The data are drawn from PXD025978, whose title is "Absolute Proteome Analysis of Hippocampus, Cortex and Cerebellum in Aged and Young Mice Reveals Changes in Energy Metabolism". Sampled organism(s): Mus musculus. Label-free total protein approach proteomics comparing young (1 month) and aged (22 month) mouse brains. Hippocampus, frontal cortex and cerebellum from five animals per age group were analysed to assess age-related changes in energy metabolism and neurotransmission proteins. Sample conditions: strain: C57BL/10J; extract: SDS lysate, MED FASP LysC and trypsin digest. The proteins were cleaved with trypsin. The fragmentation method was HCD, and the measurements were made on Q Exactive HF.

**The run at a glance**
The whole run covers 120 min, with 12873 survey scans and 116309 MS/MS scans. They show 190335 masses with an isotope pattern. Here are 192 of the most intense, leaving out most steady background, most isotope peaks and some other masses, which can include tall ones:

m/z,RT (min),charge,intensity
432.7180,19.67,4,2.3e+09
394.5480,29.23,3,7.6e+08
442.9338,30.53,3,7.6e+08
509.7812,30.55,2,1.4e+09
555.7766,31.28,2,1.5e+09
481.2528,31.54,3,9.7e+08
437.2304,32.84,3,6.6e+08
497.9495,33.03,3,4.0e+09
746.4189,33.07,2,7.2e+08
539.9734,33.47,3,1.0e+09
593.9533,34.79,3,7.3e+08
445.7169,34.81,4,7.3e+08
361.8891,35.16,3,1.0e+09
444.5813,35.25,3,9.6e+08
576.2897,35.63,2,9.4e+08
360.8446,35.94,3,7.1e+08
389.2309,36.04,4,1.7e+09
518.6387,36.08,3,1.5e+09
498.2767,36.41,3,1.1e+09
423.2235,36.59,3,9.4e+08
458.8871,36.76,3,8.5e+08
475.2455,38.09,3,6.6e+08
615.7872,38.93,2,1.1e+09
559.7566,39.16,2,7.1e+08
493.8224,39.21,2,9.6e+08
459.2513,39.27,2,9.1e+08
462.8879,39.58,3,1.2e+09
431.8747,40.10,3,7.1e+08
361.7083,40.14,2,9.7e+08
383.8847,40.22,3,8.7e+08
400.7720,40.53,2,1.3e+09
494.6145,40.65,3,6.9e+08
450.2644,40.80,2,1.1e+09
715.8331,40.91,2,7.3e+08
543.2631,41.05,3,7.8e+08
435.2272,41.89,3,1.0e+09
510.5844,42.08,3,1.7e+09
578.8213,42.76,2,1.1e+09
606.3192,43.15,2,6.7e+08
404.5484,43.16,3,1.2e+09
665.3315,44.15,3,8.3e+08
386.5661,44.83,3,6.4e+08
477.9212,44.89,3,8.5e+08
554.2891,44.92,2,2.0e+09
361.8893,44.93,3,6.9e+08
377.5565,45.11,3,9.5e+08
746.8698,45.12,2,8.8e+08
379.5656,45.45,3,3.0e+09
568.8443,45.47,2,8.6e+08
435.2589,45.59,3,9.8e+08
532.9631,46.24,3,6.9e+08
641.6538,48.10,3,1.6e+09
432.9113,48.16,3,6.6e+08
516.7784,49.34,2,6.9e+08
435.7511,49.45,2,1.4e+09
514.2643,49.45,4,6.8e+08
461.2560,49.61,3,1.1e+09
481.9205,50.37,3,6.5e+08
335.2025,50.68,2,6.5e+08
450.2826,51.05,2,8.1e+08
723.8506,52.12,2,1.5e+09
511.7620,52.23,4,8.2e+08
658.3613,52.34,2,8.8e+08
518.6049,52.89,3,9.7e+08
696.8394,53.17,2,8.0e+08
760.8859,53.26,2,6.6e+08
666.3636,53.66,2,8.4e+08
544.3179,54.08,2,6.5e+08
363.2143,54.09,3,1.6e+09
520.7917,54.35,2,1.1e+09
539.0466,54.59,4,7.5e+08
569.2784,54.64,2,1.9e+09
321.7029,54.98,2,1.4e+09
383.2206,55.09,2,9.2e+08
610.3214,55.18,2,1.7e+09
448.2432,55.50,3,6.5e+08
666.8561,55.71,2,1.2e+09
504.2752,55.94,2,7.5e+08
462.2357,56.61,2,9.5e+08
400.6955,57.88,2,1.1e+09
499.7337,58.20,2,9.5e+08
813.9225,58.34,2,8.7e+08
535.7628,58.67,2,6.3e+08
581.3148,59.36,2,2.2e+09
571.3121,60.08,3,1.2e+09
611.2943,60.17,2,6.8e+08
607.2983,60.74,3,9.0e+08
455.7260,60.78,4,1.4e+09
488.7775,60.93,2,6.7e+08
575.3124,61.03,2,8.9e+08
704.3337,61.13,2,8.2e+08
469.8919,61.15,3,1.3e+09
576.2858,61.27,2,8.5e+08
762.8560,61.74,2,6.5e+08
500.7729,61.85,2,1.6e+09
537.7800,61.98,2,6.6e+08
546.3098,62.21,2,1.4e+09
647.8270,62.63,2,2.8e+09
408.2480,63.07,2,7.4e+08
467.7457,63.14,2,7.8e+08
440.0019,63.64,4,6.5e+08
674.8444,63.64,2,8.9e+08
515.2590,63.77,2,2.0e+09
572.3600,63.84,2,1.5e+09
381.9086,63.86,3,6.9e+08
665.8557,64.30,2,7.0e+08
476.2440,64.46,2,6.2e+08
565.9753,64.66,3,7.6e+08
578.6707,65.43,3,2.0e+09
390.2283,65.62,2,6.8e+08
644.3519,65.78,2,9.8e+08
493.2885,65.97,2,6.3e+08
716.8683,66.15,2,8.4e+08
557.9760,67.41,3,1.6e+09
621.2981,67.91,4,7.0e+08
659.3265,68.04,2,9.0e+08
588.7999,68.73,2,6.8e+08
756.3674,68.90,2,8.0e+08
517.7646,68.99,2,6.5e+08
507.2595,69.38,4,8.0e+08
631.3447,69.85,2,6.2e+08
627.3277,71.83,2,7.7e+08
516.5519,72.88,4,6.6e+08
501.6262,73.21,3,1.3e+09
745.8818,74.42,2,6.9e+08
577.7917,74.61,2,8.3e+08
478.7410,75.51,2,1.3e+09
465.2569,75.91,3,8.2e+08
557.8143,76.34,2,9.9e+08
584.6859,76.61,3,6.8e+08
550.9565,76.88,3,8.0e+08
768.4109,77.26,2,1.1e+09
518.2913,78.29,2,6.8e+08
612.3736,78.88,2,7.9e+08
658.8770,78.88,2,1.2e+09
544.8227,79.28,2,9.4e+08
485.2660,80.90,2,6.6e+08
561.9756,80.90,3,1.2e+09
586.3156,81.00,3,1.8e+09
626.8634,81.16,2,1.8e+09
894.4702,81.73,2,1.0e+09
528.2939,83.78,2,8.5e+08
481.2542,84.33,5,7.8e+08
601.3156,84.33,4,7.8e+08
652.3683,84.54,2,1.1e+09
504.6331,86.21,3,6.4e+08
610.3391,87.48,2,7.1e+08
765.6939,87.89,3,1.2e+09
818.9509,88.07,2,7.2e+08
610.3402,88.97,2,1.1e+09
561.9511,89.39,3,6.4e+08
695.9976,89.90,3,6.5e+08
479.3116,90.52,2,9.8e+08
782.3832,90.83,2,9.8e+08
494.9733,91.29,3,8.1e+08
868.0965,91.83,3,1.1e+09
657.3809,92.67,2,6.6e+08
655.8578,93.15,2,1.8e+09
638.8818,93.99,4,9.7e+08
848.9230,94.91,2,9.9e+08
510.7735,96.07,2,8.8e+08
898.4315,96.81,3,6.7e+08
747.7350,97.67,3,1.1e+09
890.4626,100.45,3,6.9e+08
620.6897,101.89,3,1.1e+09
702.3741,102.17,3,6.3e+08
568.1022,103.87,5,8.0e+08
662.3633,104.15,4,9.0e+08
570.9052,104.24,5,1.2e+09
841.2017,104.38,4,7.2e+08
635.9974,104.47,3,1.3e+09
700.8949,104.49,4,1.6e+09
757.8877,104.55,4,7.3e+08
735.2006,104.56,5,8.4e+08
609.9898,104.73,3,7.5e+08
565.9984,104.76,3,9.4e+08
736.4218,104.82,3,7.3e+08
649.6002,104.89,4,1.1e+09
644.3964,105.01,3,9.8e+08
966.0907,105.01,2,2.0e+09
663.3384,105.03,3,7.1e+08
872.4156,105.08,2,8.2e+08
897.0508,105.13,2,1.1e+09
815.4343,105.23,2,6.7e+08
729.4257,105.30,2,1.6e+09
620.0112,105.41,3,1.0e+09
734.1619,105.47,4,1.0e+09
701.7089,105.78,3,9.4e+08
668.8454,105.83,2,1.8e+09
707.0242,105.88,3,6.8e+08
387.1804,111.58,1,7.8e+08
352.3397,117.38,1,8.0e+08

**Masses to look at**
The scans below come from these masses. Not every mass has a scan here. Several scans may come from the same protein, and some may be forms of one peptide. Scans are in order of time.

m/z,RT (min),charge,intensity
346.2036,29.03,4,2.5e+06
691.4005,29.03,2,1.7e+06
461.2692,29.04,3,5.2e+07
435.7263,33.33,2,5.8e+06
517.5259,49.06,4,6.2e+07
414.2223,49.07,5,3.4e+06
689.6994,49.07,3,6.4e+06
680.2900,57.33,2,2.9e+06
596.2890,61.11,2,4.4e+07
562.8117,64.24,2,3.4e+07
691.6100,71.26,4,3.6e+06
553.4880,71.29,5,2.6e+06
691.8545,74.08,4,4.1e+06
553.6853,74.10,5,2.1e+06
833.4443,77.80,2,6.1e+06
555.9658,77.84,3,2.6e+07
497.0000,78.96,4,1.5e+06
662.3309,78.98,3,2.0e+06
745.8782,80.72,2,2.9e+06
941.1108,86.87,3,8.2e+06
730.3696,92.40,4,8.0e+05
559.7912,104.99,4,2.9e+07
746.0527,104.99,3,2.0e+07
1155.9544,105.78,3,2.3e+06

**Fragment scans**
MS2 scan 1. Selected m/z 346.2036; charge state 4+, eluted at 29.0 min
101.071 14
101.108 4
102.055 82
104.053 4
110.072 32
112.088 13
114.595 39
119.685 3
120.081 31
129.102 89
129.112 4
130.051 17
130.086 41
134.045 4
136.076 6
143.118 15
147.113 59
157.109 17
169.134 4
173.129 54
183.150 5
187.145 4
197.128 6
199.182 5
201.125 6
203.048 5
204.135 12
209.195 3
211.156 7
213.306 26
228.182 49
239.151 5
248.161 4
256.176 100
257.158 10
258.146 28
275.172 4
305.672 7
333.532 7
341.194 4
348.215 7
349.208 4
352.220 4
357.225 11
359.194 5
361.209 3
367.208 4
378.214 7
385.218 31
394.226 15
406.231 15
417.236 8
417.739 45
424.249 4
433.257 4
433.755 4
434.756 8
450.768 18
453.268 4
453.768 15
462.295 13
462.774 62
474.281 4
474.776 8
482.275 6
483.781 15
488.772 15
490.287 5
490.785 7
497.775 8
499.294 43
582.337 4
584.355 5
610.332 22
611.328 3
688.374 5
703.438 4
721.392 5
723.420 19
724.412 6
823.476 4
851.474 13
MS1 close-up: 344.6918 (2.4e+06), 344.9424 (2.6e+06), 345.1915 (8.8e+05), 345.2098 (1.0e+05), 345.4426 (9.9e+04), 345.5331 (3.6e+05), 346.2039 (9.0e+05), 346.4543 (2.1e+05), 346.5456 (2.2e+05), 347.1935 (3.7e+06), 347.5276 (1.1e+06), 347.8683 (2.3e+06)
Proposed peptide: RVEPLRNELQK - 99%
From: Cytoplasmic dynein 1 heavy chain 1 (Dync1h1, Q9JHU4)
Explained peaks: {"b2": 256.176, "y1-H2O": 129.102, "imm. E": 102.055, "y1": 147.113, "a2": 228.182, "y8 2+": 499.294, "y1-NH3": 130.086, "b3": 385.218, "b2-NH3 2+": 120.081, "y2-NH3": 258.146, "int(PLRNE)": 610.332, "int(PLRNEL)": 723.420, "y7 2+": 450.768, "b8-H2O 2+": 488.772, "y6 2+": 394.226, "imm. Q": 101.071, "imm. R-NH3": 112.088, "a3": 357.225, "b8 2+": 497.775, "y8-NH3 2+": 490.785, "b4": 482.275, "b2-NH3": 239.151, "y8-H2O 2+": 490.287, "a1": 129.112, "b3-H2O": 367.208, "b7 2+ 13C": 433.755, "b7 2+": 433.257, "imm. K": 101.108, "y2": 275.172, "b7-H2O 2+": 424.249}

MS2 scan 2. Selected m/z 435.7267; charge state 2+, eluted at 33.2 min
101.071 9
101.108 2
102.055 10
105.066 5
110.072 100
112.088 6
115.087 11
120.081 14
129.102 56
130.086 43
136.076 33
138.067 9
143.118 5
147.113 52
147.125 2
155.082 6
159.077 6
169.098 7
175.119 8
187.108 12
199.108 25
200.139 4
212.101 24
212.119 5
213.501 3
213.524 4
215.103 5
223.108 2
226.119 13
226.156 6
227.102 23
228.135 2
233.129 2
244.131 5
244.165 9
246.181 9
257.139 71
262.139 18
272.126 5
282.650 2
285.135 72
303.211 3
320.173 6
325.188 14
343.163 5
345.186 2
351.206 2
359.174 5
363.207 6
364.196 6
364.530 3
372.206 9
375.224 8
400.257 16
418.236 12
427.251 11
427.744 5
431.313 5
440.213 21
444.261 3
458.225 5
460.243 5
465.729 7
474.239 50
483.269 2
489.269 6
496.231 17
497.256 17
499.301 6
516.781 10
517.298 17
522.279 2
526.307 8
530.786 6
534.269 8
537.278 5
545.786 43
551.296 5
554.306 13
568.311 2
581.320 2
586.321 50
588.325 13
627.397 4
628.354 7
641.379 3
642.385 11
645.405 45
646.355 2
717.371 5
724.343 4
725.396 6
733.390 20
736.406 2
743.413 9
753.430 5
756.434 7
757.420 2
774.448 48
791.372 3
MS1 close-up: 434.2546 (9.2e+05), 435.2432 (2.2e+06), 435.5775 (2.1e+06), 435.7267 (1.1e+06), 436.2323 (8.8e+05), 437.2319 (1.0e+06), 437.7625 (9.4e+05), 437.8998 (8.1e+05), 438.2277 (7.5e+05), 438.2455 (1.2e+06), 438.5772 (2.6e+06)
Proposed peptide: HFPNIDK - 99%
From: Cytoplasmic dynein 1 heavy chain 1 (Dync1h1, Q9JHU4)
Explained peaks: {"imm. H": 110.072, "b2": 285.135, "a2": 257.139, "y1-H2O": 129.102, "y1": 147.113, "y5": 586.321, "y1-NH3": 130.086, "int(PNID)": 440.213, "y6": 733.390, "y2": 262.139, "b4": 496.231, "imm. F": 120.081, "int(PNI)": 325.188, "y3": 375.224, "y4": 489.269, "int(FPN)": 359.174, "y2-H2O": 244.131, "int(NID)": 343.163, "b6": 724.343, "y5-H2O": 568.311, "imm. K": 101.108}

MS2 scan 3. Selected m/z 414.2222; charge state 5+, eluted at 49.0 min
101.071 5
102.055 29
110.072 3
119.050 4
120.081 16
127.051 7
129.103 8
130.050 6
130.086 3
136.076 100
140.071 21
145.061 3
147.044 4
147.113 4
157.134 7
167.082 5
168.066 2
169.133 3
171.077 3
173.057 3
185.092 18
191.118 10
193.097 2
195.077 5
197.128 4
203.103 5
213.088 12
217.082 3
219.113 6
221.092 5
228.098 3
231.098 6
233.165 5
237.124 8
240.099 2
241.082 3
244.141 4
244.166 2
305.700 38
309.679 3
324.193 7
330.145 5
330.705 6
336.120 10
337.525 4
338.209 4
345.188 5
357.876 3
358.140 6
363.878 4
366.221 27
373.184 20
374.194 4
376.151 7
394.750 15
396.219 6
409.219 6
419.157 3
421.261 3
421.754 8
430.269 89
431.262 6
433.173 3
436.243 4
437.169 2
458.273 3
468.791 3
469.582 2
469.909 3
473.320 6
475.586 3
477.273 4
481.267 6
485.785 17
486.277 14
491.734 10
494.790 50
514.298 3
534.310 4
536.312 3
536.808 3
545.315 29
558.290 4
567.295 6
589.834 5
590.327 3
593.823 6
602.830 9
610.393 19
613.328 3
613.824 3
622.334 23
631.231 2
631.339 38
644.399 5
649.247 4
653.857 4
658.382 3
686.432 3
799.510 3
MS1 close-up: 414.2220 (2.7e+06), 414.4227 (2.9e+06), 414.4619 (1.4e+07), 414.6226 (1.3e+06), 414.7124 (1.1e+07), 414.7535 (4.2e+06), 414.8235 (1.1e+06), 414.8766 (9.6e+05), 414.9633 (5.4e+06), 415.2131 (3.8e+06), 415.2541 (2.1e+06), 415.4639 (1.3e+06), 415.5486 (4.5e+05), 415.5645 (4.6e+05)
Proposed peptide: RSELEEQQMHLNVGLRK - 90%
From: Cytoplasmic dynein 1 heavy chain 1 (Dync1h1, Q9JHU4)
Explained peaks: {"imm. E": 102.055, "b3": 373.184, "b8-H2O 2+": 491.734, "y1-H2O": 129.103, "y4": 473.320, "imm. Q": 101.071, "a3": 345.188, "y10-NH3 2+": 589.834, "y9 2+": 534.310, "b2": 244.141, "y1": 147.113, "y11-NH3 2+": 653.857, "imm. H": 110.072, "y7": 799.510, "y1-NH3": 130.086, "y8 2+": 468.791, "y6": 686.432}

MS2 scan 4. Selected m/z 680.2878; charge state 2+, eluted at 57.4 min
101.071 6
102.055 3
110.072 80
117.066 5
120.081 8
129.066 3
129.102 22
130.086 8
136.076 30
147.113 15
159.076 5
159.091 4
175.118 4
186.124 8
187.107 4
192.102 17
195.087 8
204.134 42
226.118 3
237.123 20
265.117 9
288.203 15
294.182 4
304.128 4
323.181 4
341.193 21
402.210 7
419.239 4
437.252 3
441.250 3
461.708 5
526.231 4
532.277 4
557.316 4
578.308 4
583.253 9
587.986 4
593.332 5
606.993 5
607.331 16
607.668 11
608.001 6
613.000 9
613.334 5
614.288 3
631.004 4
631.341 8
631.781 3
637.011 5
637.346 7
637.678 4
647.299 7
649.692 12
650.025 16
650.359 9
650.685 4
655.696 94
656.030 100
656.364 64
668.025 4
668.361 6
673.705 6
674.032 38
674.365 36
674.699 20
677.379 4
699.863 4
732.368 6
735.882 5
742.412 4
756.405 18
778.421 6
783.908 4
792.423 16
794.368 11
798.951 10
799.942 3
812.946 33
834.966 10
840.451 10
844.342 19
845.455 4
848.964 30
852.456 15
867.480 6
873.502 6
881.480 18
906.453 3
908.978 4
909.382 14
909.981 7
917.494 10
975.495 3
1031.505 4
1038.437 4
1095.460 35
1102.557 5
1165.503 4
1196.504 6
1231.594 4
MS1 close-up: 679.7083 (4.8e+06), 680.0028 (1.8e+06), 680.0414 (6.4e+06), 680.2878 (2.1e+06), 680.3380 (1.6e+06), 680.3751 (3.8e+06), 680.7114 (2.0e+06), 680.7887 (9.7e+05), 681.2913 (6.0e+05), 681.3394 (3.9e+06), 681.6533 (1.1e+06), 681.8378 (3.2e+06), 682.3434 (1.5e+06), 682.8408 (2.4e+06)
Proposed peptide: YTGEDFDEDLR - 90%
From: Cytoplasmic dynein 1 heavy chain 1 (Dync1h1, Q9JHU4)
Explained peaks: {"y9": 1095.460, "imm. Y": 136.076, "a2": 237.123, "y2": 288.203, "y6": 794.368, "b2": 265.117, "imm. F": 120.081, "y5": 647.299, "y10": 1196.504, "y4": 532.277, "y8": 1038.437, "y1": 175.118, "b3-H2O": 304.128, "imm. E": 102.055}
Another precursor seems to contribute: RSASPDDDLGSSNWEAADLGNEERK [z=4] - y1 147.113, b4 402.210, b6 614.288, y6 732.368, b8 844.342, y9 1031.505, y11 1231.594

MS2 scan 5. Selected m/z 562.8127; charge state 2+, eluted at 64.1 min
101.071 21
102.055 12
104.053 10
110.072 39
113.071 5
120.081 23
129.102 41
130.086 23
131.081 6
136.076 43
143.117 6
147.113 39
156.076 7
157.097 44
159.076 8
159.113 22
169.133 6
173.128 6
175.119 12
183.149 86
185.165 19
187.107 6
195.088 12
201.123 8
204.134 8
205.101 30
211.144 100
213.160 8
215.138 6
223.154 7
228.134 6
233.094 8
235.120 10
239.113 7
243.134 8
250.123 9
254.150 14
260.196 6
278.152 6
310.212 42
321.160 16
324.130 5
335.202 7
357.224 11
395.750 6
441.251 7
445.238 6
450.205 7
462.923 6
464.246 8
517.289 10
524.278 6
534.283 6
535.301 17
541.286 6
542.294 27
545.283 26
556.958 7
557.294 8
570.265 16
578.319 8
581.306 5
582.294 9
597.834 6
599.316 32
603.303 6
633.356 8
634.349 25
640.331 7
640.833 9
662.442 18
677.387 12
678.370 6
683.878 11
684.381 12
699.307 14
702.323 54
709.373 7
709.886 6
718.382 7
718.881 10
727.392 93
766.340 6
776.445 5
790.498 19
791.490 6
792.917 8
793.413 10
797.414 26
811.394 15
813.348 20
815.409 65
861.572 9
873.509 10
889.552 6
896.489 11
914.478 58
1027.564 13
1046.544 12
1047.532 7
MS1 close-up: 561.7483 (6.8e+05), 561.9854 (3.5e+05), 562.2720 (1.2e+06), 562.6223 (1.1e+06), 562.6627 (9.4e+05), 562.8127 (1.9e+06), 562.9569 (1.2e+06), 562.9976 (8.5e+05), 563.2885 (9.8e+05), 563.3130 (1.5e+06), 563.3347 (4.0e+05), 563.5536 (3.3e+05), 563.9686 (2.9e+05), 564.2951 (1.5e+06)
Proposed peptide: PLVLCGPPGSGK - 99%
From: Cytoplasmic dynein 1 heavy chain 1 (Dync1h1, Q9JHU4)
Explained peaks: {"b2": 211.144, "a2": 183.149, "y9": 815.409, "y10": 914.478, "y8": 702.323, "b3": 310.212, "y1-H2O": 129.102, "y1": 147.113, "y7": 599.316, "y6": 542.294, "y1-NH3": 130.086, "y11": 1027.564, "y7-NH3": 582.294, "y2": 204.134, "y2-NH3": 187.107, "y5": 445.238, "y6-H2O": 524.278, "y7-H2O": 581.306}

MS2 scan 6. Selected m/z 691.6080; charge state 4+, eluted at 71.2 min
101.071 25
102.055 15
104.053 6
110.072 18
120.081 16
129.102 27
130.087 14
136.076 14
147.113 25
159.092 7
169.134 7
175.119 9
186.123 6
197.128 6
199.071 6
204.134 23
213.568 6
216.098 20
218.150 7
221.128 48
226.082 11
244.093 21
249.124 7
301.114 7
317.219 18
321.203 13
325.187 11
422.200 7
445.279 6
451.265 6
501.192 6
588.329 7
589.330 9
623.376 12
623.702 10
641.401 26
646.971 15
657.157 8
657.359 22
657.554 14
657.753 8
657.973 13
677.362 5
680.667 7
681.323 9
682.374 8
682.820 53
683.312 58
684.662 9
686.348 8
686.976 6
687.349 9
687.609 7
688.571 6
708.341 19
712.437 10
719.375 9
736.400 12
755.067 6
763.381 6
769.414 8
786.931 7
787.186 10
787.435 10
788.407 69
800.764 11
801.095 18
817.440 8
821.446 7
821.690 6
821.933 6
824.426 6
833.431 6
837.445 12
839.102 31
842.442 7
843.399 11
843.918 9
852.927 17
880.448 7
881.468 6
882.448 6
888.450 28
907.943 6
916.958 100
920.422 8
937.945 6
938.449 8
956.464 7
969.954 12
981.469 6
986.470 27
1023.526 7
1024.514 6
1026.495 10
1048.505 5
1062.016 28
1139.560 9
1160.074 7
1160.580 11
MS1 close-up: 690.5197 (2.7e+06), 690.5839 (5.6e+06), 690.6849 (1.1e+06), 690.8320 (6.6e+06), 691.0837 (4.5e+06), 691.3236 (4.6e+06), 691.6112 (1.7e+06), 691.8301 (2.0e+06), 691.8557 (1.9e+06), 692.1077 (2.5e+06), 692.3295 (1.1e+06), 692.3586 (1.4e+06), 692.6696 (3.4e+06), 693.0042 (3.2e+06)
Proposed peptide: TFDHYCEYRRTPNGVVLAPVQLGK - 99%
From: Cytoplasmic dynein 1 heavy chain 1 (Dync1h1, Q9JHU4)
Explained peaks: {"a2": 221.128, "y22 3+": 839.102, "b18 2+": 1062.016, "y1-H2O": 129.102, "y6": 641.401, "y1": 147.113, "imm. Q": 101.071, "y2": 204.134, "b18 3+": 708.341, "y21 3+ 13C": 801.095, "y3": 317.219, "imm. H": 110.072, "imm. F": 120.081, "imm. E": 102.055, "b16 3+": 646.971, "y1-NH3": 130.087, "imm. Y": 136.076, "y6 2+": 321.203, "y17 3+": 623.376, "b16 2+": 969.954, "int(PVQ)": 325.187, "b20 2+ 13C": 1160.580, "y21 3+": 800.764, "y7": 712.437, "b17 2+": 1026.495, "b17 3+": 684.662, "precursor-NH3 4+": 687.349, "b15 2+": 920.422, "b2": 249.124, "b20 2+": 1160.074, "y4": 445.279, "y20 3+": 755.067, "y2-H2O": 186.123}

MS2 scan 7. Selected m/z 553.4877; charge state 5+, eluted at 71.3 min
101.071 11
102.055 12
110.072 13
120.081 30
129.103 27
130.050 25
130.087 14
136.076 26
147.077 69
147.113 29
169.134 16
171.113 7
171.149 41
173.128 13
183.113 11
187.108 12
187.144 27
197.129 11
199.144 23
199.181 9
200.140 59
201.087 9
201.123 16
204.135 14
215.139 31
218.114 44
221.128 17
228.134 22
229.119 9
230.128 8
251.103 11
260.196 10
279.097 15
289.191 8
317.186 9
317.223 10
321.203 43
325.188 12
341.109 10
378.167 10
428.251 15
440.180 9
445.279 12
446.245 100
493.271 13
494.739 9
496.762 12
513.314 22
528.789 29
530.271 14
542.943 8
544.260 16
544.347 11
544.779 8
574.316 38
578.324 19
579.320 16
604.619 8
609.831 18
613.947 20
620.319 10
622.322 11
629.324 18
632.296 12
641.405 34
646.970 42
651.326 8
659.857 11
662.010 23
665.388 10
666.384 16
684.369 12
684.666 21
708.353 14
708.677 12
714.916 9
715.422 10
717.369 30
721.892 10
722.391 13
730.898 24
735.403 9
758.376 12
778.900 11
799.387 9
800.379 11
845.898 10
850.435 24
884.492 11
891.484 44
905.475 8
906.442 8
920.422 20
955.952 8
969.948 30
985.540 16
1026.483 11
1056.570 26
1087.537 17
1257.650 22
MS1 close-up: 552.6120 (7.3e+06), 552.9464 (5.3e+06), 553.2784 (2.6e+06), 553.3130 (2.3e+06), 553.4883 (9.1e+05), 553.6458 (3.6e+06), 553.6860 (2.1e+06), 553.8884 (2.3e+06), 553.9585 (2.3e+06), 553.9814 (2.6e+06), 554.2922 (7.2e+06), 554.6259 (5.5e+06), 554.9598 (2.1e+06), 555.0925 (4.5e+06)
The same neutral mass as scan 6, at another charge and at about the same time. Shared peaks include scan 6's b17 3+, b18 3+, y1, y2, y3, y4, y6 and y6 2+.
Proposed peptide: TFDHYCEYRRTPNGVVLAPVQLGK - 90%
From: Cytoplasmic dynein 1 heavy chain 1 (Dync1h1, Q9JHU4)
Explained peaks: {"y6 2+": 321.203, "b16 3+": 646.970, "y6": 641.405, "imm. F": 120.081, "b16 2+": 969.948, "y1": 147.113, "y1-H2O": 129.103, "imm. Y": 136.076, "b17 3+": 684.666, "b15 2+": 920.422, "b15 3+": 613.947, "a2": 221.128, "y18 3+": 666.384, "y4-NH3": 428.251, "y2": 204.135, "b18 3+": 708.353, "y1-NH3": 130.087, "imm. H": 110.072, "int(PVQ)": 325.188, "y4": 445.279, "y2-NH3": 187.108, "imm. E": 102.055, "imm. Q": 101.071, "y5": 544.347, "b17 2+": 1026.483, "y3": 317.223}
Another precursor seems to contribute: NLDYVATSIHEAVTK [z=3] - b2 228.134, y6 684.369, y8 884.492, y9 985.540, y10 1056.570

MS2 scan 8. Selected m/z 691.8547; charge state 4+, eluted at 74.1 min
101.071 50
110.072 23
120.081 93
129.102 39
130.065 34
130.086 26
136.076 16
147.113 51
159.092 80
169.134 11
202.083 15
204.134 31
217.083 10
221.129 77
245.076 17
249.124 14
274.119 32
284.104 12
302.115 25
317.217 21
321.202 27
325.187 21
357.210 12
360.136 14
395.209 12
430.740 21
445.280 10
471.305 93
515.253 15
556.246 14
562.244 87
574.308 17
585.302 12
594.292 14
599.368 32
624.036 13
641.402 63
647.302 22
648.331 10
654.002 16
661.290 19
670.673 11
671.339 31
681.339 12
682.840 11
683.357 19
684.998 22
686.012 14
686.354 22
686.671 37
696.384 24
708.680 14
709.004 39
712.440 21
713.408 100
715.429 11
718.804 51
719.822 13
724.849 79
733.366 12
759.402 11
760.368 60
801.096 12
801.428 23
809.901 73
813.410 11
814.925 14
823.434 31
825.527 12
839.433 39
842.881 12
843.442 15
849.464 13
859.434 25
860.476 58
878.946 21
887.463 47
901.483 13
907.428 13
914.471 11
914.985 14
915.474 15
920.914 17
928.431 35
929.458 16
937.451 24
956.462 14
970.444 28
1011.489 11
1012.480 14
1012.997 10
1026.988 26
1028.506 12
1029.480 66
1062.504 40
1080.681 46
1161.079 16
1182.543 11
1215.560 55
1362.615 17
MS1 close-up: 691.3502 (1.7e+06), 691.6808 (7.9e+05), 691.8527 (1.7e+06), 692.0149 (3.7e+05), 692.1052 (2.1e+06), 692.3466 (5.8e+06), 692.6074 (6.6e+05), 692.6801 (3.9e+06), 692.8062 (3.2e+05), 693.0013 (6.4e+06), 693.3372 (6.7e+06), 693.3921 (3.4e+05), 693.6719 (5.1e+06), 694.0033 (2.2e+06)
Relative to scan 6, this peptide measures about 0.99 Da heavier. Shared peaks include that scan's b2, y1, y2, y3, y4, y6, y6 2+ and y7. Moved by the same mass, divided by the ion's charge: that scan's b15 2+ to 920.914, b16 2+ to 970.444, b16 3+ to 647.302, b17 2+ to 1026.988, b17 3+ to 684.998.
Proposed peptide: TFDHYCEYRRTPN(+0.98)GVVLAPVQLGK - 75%; or another sequence or form - 25%
From: Cytoplasmic dynein 1 heavy chain 1 (Dync1h1, Q9JHU4), if the peptide is right
Explained peaks: {"imm. F": 120.081, "b13 3+": 562.244, "a2": 221.129, "y6": 641.402, "y1": 147.113, "imm. Q": 101.071, "y11": 1080.681, "b18 2+": 1062.504, "y1-H2O": 129.102, "y22 3+": 839.433, "y2": 204.134, "b16 2+": 970.444, "y6 2+": 321.202, "b17 2+": 1026.988, "y1-NH3": 130.086, "imm. H": 110.072, "y21 3+ 13C": 801.428, "b17 3+": 684.998, "b16 3+": 647.302, "y3": 317.217, "y7": 712.440, "int(PVQ)": 325.187, "b15 2+": 920.914, "imm. Y": 136.076, "b2": 249.124, "b18 3+": 708.680, "y8": 825.527, "y21 3+": 801.096, "y4": 445.280}

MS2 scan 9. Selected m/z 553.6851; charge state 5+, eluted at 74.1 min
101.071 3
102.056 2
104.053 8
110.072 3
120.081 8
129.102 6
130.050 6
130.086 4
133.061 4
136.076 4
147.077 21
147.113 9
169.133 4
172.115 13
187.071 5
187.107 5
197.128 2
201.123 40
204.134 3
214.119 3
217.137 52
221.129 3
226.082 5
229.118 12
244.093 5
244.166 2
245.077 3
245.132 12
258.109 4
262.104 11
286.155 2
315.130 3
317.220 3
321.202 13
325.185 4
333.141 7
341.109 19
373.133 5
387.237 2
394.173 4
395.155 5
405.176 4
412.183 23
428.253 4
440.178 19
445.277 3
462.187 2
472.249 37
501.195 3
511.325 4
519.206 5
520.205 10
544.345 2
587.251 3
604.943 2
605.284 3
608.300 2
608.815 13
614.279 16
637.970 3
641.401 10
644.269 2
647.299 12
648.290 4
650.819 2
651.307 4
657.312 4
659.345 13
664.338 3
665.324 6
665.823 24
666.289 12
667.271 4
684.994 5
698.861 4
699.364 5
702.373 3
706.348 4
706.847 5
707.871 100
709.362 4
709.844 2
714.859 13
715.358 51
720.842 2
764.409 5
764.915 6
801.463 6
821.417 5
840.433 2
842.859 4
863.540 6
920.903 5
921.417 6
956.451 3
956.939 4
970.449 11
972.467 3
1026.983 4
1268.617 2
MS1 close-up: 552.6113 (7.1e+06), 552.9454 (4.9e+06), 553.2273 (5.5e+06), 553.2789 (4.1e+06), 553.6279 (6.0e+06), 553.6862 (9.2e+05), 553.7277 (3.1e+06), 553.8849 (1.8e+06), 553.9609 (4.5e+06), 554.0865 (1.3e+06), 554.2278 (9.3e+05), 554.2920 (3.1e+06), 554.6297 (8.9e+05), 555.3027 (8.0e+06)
Relative to scan 6, the neutral mass is about 0.99 Da heavier. The peaks in common include scan 6's y1, y2, y3, y4, y6 and y6 2+. Moved by the same mass, divided by the ion's charge: scan 6's b15 2+ to 920.903, b16 2+ to 970.449, b16 3+ to 647.299, b17 2+ to 1026.983, b17 3+ to 684.994.
Proposed peptide: TFDHYCEYRRTPN(+0.98)GVVLAPVQLGK - 75%; or another sequence or form - 25%
From: Cytoplasmic dynein 1 heavy chain 1 (Dync1h1, Q9JHU4), if the peptide is right
Explained peaks: {"b15 3+": 614.279, "y6 2+": 321.202, "b16 3+": 647.299, "b16 2+": 970.449, "y6": 641.401, "y1": 147.113, "imm. F": 120.081, "y1-H2O": 129.102, "b17 3+": 684.994, "y2-NH3": 187.107, "b15 2+": 920.903, "b13 2+": 842.859, "imm. Y": 136.076, "b17 2+": 1026.983, "y4-NH3": 428.253, "y1-NH3": 130.086, "y2": 204.134, "a2": 221.129, "y4": 445.277, "imm. H": 110.072, "imm. Q": 101.071, "y3": 317.220, "imm. E": 102.056, "y5": 544.345}

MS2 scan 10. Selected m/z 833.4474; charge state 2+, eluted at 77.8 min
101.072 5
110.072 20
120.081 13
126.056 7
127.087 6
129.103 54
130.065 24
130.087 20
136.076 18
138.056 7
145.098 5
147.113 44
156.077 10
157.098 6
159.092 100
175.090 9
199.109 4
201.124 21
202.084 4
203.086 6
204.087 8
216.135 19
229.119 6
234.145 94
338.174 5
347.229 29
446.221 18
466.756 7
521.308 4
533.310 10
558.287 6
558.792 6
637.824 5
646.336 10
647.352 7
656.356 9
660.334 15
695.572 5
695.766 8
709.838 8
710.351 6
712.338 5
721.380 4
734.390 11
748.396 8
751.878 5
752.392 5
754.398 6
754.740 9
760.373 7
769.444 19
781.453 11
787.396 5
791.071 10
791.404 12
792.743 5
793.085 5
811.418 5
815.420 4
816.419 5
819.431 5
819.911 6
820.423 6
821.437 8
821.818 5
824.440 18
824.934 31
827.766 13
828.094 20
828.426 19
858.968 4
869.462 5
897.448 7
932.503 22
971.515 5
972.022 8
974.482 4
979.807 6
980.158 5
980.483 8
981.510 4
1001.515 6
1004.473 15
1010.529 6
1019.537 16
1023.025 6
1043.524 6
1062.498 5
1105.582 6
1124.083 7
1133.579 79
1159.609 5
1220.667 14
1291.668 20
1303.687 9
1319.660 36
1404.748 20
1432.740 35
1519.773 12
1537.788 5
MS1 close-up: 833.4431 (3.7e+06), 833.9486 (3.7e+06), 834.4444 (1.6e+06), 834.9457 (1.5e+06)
Proposed peptide: AMSRPILYSNWLSK - 99%
From: Cytoplasmic dynein 1 heavy chain 1 (Dync1h1, Q9JHU4)
Explained peaks: {"imm. W": 159.092, "y2": 234.145, "b10": 1133.579, "y1-H2O": 129.103, "y1": 147.113, "b11": 1319.660, "b12": 1432.740, "precursor-NH3 2+": 824.934, "y3": 347.229, "b8": 932.503, "int(LS)": 201.124, "a11": 1291.668, "y1-NH3": 130.087, "a12": 1404.748, "b7": 769.444, "y2-H2O": 216.135, "b4": 446.221, "precursor-H2O 2+": 824.440, "imm. Y": 136.076, "b9": 1019.537, "b11 2+": 660.334, "y10": 1220.667, "b13": 1519.773, "y6": 734.390, "y4": 533.310, "b6": 656.356, "a2": 175.090, "b8 2+": 466.756, "y7": 897.448, "y5": 647.352, "a10": 1105.582, "b10-H2O 2+ 13C": 558.792, "y8": 1010.529, "b9-H2O": 1001.515, "b2": 203.086, "b10-H2O 2+": 558.287, "b13-NH3 2+": 751.878, "int(SN)": 202.084}

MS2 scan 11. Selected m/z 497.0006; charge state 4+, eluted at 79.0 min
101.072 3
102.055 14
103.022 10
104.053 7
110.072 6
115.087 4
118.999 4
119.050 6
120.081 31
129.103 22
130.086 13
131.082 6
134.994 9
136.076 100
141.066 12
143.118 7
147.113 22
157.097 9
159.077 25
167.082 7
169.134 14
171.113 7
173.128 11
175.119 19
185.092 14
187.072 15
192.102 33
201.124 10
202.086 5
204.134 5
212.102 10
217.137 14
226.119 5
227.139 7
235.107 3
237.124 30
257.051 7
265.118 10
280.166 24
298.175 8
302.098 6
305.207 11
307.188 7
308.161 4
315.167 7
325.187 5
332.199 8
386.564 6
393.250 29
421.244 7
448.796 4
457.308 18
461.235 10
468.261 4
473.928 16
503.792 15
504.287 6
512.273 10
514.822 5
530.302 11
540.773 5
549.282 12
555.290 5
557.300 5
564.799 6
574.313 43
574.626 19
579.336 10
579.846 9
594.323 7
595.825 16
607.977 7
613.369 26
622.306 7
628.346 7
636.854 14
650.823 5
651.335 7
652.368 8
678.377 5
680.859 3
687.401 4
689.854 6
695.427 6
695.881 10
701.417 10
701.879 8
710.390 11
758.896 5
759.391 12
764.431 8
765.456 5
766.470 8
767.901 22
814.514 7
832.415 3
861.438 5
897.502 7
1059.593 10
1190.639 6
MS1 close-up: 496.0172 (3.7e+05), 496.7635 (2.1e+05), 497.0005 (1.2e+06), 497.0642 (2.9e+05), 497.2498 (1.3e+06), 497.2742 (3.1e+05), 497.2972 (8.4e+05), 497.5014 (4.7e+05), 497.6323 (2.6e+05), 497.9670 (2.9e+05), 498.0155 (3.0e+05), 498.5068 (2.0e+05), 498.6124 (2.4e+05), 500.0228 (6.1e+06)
Proposed peptide: YTGEDFDEDLRTVLRR - 99%
From: Cytoplasmic dynein 1 heavy chain 1 (Dync1h1, Q9JHU4)
Explained peaks: {"imm. Y": 136.076, "imm. F": 120.081, "a2": 237.124, "y12 2+": 767.901, "y1": 175.119, "y7 2+": 457.308, "y11 3+": 473.928, "y10 2+": 636.854, "imm. E": 102.055, "y12-NH3 2+": 759.391, "y11 2+": 710.390, "y7 3+": 305.207, "y9 2+": 579.336, "y12 3+": 512.273, "b2": 265.118, "y11-NH3 2+": 701.879, "y10-NH3 2+": 628.346, "y15 3+": 607.977, "y9 3+": 386.564, "int(GED)": 302.098, "y12-H2O 2+": 758.896, "y13 3+": 555.290, "y8 2+": 514.822, "y7-NH3 2+": 448.796, "y13 2+": 832.415}

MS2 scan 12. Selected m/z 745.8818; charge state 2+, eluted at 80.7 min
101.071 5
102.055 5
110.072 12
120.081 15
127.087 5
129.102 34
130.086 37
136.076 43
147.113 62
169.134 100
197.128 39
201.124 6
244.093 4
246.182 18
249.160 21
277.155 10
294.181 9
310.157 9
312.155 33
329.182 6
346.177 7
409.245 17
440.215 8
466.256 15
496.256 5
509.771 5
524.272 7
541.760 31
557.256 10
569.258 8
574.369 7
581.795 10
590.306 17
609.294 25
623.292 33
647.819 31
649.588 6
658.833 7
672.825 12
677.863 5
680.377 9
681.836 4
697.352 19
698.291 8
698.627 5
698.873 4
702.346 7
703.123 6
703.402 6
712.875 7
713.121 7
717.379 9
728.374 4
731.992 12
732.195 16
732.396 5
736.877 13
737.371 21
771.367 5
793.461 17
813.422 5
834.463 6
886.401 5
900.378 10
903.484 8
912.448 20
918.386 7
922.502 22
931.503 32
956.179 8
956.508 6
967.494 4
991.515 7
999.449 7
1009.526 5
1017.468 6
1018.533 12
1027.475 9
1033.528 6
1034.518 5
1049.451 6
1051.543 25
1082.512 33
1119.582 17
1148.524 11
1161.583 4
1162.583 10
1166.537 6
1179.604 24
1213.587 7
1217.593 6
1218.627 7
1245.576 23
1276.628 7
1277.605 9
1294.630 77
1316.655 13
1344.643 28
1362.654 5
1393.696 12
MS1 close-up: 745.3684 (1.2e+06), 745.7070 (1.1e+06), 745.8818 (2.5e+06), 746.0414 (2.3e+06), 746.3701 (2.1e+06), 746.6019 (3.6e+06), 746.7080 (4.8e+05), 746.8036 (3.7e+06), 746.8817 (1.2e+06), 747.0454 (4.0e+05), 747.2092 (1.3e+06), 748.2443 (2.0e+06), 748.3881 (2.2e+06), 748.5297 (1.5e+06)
Proposed peptide: PVDQEELRDYVK - 99%
From: Cytoplasmic dynein 1 heavy chain 1 (Dync1h1, Q9JHU4)
Explained peaks: {"a2": 169.134, "y10": 1294.630, "y1": 147.113, "imm. Y": 136.076, "b2": 197.128, "y1-NH3": 130.086, "y1-H2O": 129.102, "b10 2+": 623.292, "b9": 1082.512, "b3": 312.155, "y10 2+": 647.819, "b9 2+": 541.760, "b11": 1344.643, "y8": 1051.543, "y9": 1179.604, "b10": 1245.576, "y7": 922.502, "precursor-NH3 2+": 737.371, "y11 2+": 697.352, "y2": 246.182, "y9 2+": 590.306, "y6": 793.461, "y3": 409.245, "a11": 1316.655, "precursor-H2O 2+": 736.877, "y11": 1393.696, "b11 2+": 672.825, "y9-NH3 2+": 581.795, "y9-NH3": 1162.583, "y5": 680.377, "y10-NH3": 1277.605, "b5": 569.258, "b4": 440.215, "y10-H2O": 1276.628, "y4": 524.272, "y8-H2O": 1033.528, "imm. Q": 101.071, "y8-NH3": 1034.518, "imm. E": 102.055, "y9-H2O": 1161.583, "b8": 967.494, "int(DQ)": 244.093}

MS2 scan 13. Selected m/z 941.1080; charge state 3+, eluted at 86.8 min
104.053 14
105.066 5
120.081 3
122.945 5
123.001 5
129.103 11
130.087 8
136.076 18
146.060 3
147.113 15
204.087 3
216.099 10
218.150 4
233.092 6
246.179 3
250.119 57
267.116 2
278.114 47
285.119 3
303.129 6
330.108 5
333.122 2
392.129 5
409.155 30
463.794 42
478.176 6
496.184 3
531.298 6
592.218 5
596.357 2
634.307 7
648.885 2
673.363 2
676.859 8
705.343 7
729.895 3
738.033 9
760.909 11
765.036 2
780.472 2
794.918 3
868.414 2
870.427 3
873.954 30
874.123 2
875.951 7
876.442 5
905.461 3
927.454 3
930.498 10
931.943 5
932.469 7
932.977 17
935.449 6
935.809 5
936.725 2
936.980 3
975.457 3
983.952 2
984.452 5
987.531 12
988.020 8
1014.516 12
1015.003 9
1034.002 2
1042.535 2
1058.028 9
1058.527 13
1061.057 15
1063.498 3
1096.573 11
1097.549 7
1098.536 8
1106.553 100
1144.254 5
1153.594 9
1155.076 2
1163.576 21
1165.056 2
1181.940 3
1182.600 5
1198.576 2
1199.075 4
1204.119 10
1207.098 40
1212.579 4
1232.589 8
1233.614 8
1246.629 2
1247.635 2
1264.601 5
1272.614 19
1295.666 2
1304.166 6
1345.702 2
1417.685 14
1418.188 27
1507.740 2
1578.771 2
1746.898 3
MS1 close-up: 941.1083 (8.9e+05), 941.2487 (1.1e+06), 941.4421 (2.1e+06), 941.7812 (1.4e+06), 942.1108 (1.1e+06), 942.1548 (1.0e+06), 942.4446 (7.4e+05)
Proposed peptide: NYMSNPSYNYEIVNRASLACGPMVK - 99%
From: Cytoplasmic dynein 1 heavy chain 1 (Dync1h1, Q9JHU4)
Explained peaks: {"y20 2+": 1106.553, "a2": 250.119, "b2": 278.114, "y22 2+": 1207.098, "b3": 409.155, "y21 2+": 1163.576, "y23 2+": 1272.614, "imm. Y": 136.076, "y17 2+": 932.977, "y1": 147.113, "imm. M": 104.053, "y19 2+ 13C": 1058.527, "y18 2+": 1014.516, "y1-H2O": 129.103, "y19 2+": 1058.028, "y1-NH3": 130.087, "y16 2+": 875.951, "y20-H2O 2+": 1097.549, "y7": 705.343, "y6": 634.307, "y5": 531.298, "b4-H2O": 478.176, "precursor-NH3 3+": 935.449, "b5-H2O": 592.218, "b3-NH3": 392.129, "y22-NH3 2+ 13C": 1199.075, "y9": 905.461, "y2": 246.179, "b4": 496.184, "y14 2+": 729.895, "y12 13C": 1247.635, "y13 2+": 673.363, "y21-NH3 2+": 1155.076, "y22-NH3 2+": 1198.576, "y13": 1345.702, "int(MSN)": 333.122, "y12": 1246.629}

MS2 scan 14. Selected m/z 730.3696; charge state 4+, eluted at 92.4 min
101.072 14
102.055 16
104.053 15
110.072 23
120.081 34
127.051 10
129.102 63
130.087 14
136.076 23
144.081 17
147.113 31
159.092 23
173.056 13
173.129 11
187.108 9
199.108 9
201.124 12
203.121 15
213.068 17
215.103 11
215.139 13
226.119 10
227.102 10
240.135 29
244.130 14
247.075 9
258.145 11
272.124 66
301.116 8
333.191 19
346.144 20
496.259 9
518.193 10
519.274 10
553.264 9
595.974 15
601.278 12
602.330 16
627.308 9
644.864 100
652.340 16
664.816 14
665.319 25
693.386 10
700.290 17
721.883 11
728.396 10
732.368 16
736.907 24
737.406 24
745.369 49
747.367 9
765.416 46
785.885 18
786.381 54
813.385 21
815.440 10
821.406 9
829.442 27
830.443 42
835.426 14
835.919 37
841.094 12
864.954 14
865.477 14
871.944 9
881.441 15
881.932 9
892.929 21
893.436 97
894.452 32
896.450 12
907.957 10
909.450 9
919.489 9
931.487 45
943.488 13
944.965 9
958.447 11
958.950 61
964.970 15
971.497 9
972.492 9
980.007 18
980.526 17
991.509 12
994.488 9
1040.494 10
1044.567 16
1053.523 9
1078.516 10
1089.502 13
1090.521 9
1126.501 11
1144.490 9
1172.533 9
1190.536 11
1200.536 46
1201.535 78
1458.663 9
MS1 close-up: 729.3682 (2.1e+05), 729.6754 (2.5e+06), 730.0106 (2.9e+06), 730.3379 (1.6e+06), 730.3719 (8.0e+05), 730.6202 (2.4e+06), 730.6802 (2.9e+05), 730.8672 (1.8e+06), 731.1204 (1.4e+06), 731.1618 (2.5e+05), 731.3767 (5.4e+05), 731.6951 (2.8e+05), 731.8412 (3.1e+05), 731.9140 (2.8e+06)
Proposed peptide: RFNRYPLIIDPSGQATEFIM(+15.99)NEYK - 98%
From: Cytoplasmic dynein 1 heavy chain 1 (Dync1h1, Q9JHU4)
Explained peaks: {"b10 2+": 644.864, "y1-H2O": 129.102, "b13 2+": 765.416, "imm. F": 120.081, "y1": 147.113, "b14 2+": 829.442, "b12 2+ 13C": 737.406, "b12 2+": 736.907, "imm. Y": 136.076, "y6": 813.385, "b17 2+": 980.007, "y5": 700.290, "b2-NH3 2+": 144.081, "imm. E": 102.055, "imm. M": 104.053, "b15 2+": 864.954, "y1-NH3": 130.087, "imm. Q": 101.072, "y8": 1089.502, "y7-CH4SO": 896.450, "y9": 1190.536, "b11 2+": 693.386, "b12-NH3 2+": 728.396, "y4": 553.264, "b18 2+": 1053.523, "y9-H2O": 1172.533, "b17-NH3 2+": 971.497}

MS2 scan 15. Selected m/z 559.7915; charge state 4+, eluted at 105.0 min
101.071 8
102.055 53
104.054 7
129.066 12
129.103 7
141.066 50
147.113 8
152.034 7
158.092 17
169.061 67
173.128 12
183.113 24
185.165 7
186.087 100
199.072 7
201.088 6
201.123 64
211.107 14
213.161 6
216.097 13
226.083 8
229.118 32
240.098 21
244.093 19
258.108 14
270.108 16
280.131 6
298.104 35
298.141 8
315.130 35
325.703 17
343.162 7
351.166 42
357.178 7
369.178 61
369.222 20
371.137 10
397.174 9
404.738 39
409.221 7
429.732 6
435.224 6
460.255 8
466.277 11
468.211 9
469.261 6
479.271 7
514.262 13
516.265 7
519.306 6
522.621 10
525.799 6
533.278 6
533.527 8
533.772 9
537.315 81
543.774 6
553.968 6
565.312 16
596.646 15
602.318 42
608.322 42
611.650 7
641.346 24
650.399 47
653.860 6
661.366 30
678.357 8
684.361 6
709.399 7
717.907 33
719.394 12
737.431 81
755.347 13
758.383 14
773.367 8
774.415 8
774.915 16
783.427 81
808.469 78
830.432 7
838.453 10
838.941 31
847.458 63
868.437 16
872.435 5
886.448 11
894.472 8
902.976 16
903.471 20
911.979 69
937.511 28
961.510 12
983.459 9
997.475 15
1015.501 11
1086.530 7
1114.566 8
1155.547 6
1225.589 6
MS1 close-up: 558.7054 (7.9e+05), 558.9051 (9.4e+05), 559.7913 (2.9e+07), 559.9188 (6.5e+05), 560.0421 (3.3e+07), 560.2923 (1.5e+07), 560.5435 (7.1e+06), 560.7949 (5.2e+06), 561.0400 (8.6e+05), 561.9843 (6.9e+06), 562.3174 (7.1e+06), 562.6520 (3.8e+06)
Proposed peptide: ANEVEQMIRDLEASIARYK - 99%
From: Cytoplasmic dynein 1 heavy chain 1 (Dync1h1, Q9JHU4)
Explained peaks: {"b2": 186.087, "y13 2+": 783.427, "y4": 537.315, "y6": 737.431, "y7": 808.469, "y15 2+": 911.979, "b2-NH3": 169.061, "int(SI)": 201.123, "y14 2+": 847.458, "imm. E": 102.055, "y5": 650.399, "y15 3+": 608.322, "y7 2+": 404.738, "b3": 315.130, "b3-NH3": 298.104, "y12 2+": 717.907, "int(EV)": 229.118, "y14-NH3 2+": 838.941, "y11 2+": 661.366, "y8": 937.511, "y16 3+": 641.346, "int(SI-H2O)": 183.113, "int(EQ-H2O)": 240.098, "y15-NH3 2+": 903.471, "y6 2+": 369.222, "int(NE)": 244.093, "y5 2+": 325.703, "a2": 158.092, "y13-NH3 2+": 774.915, "y15-H2O 2+": 902.976, "y14 3+": 565.312, "int(EQ)": 258.108, "int(EV-H2O)": 211.107, "int(RDLE)": 514.262, "int(NE-CO)": 216.097, "y16 2+": 961.510, "int(SI-CO)": 173.128, "y3": 466.277, "y13 3+": 522.621, "y14-H2O 2+": 838.453, "b4-NH3": 397.174, "int(NE-H2O)": 226.083, "y1": 147.113, "imm. Q": 101.071, "y8-H2O 2+": 460.255, "imm. M": 104.054, "int(NEV)": 343.162, "y12-NH3 2+": 709.399, "int(VEQ)": 357.178, "y1-H2O": 129.103, "y8 2+": 469.261, "int(EA)": 201.088, "y9 2+": 525.799, "y4-H2O": 519.306, "y17 3+": 684.361}

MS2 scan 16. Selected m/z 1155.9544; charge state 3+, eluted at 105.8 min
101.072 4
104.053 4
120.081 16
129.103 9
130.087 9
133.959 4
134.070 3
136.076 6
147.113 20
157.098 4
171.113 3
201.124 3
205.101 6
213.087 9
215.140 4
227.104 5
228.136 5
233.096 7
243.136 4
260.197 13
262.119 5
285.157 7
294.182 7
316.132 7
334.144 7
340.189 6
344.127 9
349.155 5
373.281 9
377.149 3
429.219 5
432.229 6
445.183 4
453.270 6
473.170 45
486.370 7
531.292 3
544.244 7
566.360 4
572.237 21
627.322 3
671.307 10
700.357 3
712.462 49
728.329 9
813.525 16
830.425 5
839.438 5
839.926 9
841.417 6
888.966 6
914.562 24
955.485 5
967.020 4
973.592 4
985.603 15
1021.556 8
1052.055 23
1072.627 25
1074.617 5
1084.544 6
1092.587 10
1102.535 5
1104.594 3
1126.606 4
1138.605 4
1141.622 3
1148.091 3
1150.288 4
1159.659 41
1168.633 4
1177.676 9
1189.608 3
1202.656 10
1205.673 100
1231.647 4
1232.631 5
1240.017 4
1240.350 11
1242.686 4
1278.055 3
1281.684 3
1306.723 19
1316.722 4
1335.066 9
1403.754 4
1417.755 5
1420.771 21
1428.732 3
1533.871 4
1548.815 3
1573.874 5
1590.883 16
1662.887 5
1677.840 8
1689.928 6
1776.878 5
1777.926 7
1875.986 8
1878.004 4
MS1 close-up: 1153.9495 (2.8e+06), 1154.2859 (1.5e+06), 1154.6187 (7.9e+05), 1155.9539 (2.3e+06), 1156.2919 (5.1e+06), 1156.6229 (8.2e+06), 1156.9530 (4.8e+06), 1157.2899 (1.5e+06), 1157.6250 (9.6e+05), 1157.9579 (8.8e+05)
Proposed peptide: TMTLFSALRALPDMEVVGLNFSSATTPELLLK - 99%
From: Cytoplasmic dynein 1 heavy chain 1 (Dync1h1, Q9JHU4)
Explained peaks: {"b11": 1205.673, "y6": 712.462, "int(PDME)": 473.170, "y11": 1159.659, "y10": 1072.627, "y8": 914.562, "int(PDMEV)": 572.237, "y13": 1420.771, "y1": 147.113, "y12": 1306.723, "y15": 1590.883, "imm. F": 120.081, "y9": 985.603, "y2": 260.197, "int(PDMEVV)": 671.307, "b10": 1092.587, "a11": 1177.676, "int(PD)": 213.087, "y1-NH3": 130.087, "y1-H2O": 129.103, "int(PDM)": 344.127, "y3": 373.281, "b15": 1677.840, "b17": 1875.986, "b9": 1021.556, "y4": 486.370, "b3": 334.144, "b3-H2O": 316.132, "b2": 233.096, "int(GLN)": 285.157, "y16": 1689.928, "int(PELL)": 453.270, "b16 2+": 888.966, "int(PEL)": 340.189, "a2": 205.101, "int(NF)": 262.119, "b13": 1417.755, "b16": 1776.878, "int(LN)": 228.136, "b4-H2O": 429.219, "int(PE)": 227.104, "b15-H2O 2+": 830.425, "y15-NH3": 1573.874, "b23-NH3 2+": 1232.631, "int(TL)": 215.140, "imm. M": 104.053, "int(PELLL)": 566.360, "int(VG)": 157.098, "y14": 1533.871, "y13-NH3": 1403.754, "int(EL)": 243.136, "precursor-NH3 3+": 1150.288, "b14": 1548.815, "int(GL)": 171.113}

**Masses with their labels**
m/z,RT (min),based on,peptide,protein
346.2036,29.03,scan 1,RVEPLRNELQK,Dync1h1
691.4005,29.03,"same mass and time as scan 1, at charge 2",RVEPLRNELQK,Dync1h1
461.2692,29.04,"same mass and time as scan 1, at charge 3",RVEPLRNELQK,Dync1h1
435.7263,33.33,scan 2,HFPNIDK,Dync1h1
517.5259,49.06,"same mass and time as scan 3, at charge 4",RSELEEQQMHLNVGLRK,Dync1h1
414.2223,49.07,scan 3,RSELEEQQMHLNVGLRK,Dync1h1
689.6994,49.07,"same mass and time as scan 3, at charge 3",RSELEEQQMHLNVGLRK,Dync1h1
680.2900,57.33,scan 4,YTGEDFDEDLR,Dync1h1
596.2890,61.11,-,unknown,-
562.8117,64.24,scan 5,PLVLCGPPGSGK,Dync1h1
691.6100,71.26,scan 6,TFDHYCEYRRTPNGVVLAPVQLGK,Dync1h1
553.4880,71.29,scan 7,TFDHYCEYRRTPNGVVLAPVQLGK,Dync1h1
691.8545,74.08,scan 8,TFDHYCEYRRTPN(+0.98)GVVLAPVQLGK (uncertain),"Dync1h1, if the peptide is right"
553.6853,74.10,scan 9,TFDHYCEYRRTPN(+0.98)GVVLAPVQLGK (uncertain),"Dync1h1, if the peptide is right"
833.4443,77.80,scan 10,AMSRPILYSNWLSK,Dync1h1
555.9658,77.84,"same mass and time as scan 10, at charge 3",AMSRPILYSNWLSK,Dync1h1
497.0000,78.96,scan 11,YTGEDFDEDLRTVLRR,Dync1h1
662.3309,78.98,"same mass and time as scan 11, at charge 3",YTGEDFDEDLRTVLRR,Dync1h1
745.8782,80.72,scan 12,PVDQEELRDYVK,Dync1h1
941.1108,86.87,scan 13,NYMSNPSYNYEIVNRASLACGPMVK,Dync1h1
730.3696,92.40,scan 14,RFNRYPLIIDPSGQATEFIM(+15.99)NEYK,Dync1h1
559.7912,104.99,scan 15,ANEVEQMIRDLEASIARYK,Dync1h1
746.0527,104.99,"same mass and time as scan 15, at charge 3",ANEVEQMIRDLEASIARYK,Dync1h1
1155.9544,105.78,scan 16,TMTLFSALRALPDMEVVGLNFSSATTPELLLK,Dync1h1

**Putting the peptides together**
- Scans 1, 2, 3, 4, 5, 6, 7, 10, 11, 12, 13, 14, 15 and 16: 13 peptides of Cytoplasmic dynein 1 heavy chain 1 (Dync1h1, Q9JHU4). These scans cover residues 2588-2655, 2855-2861, 2864-2877, 2881-2892, 2965-2980, 3189-3205, 3368-3392, 3406-3416, 3428-3446 and 3580-3603 of its 4644 residues. Scans 8 and 9 may belong here too.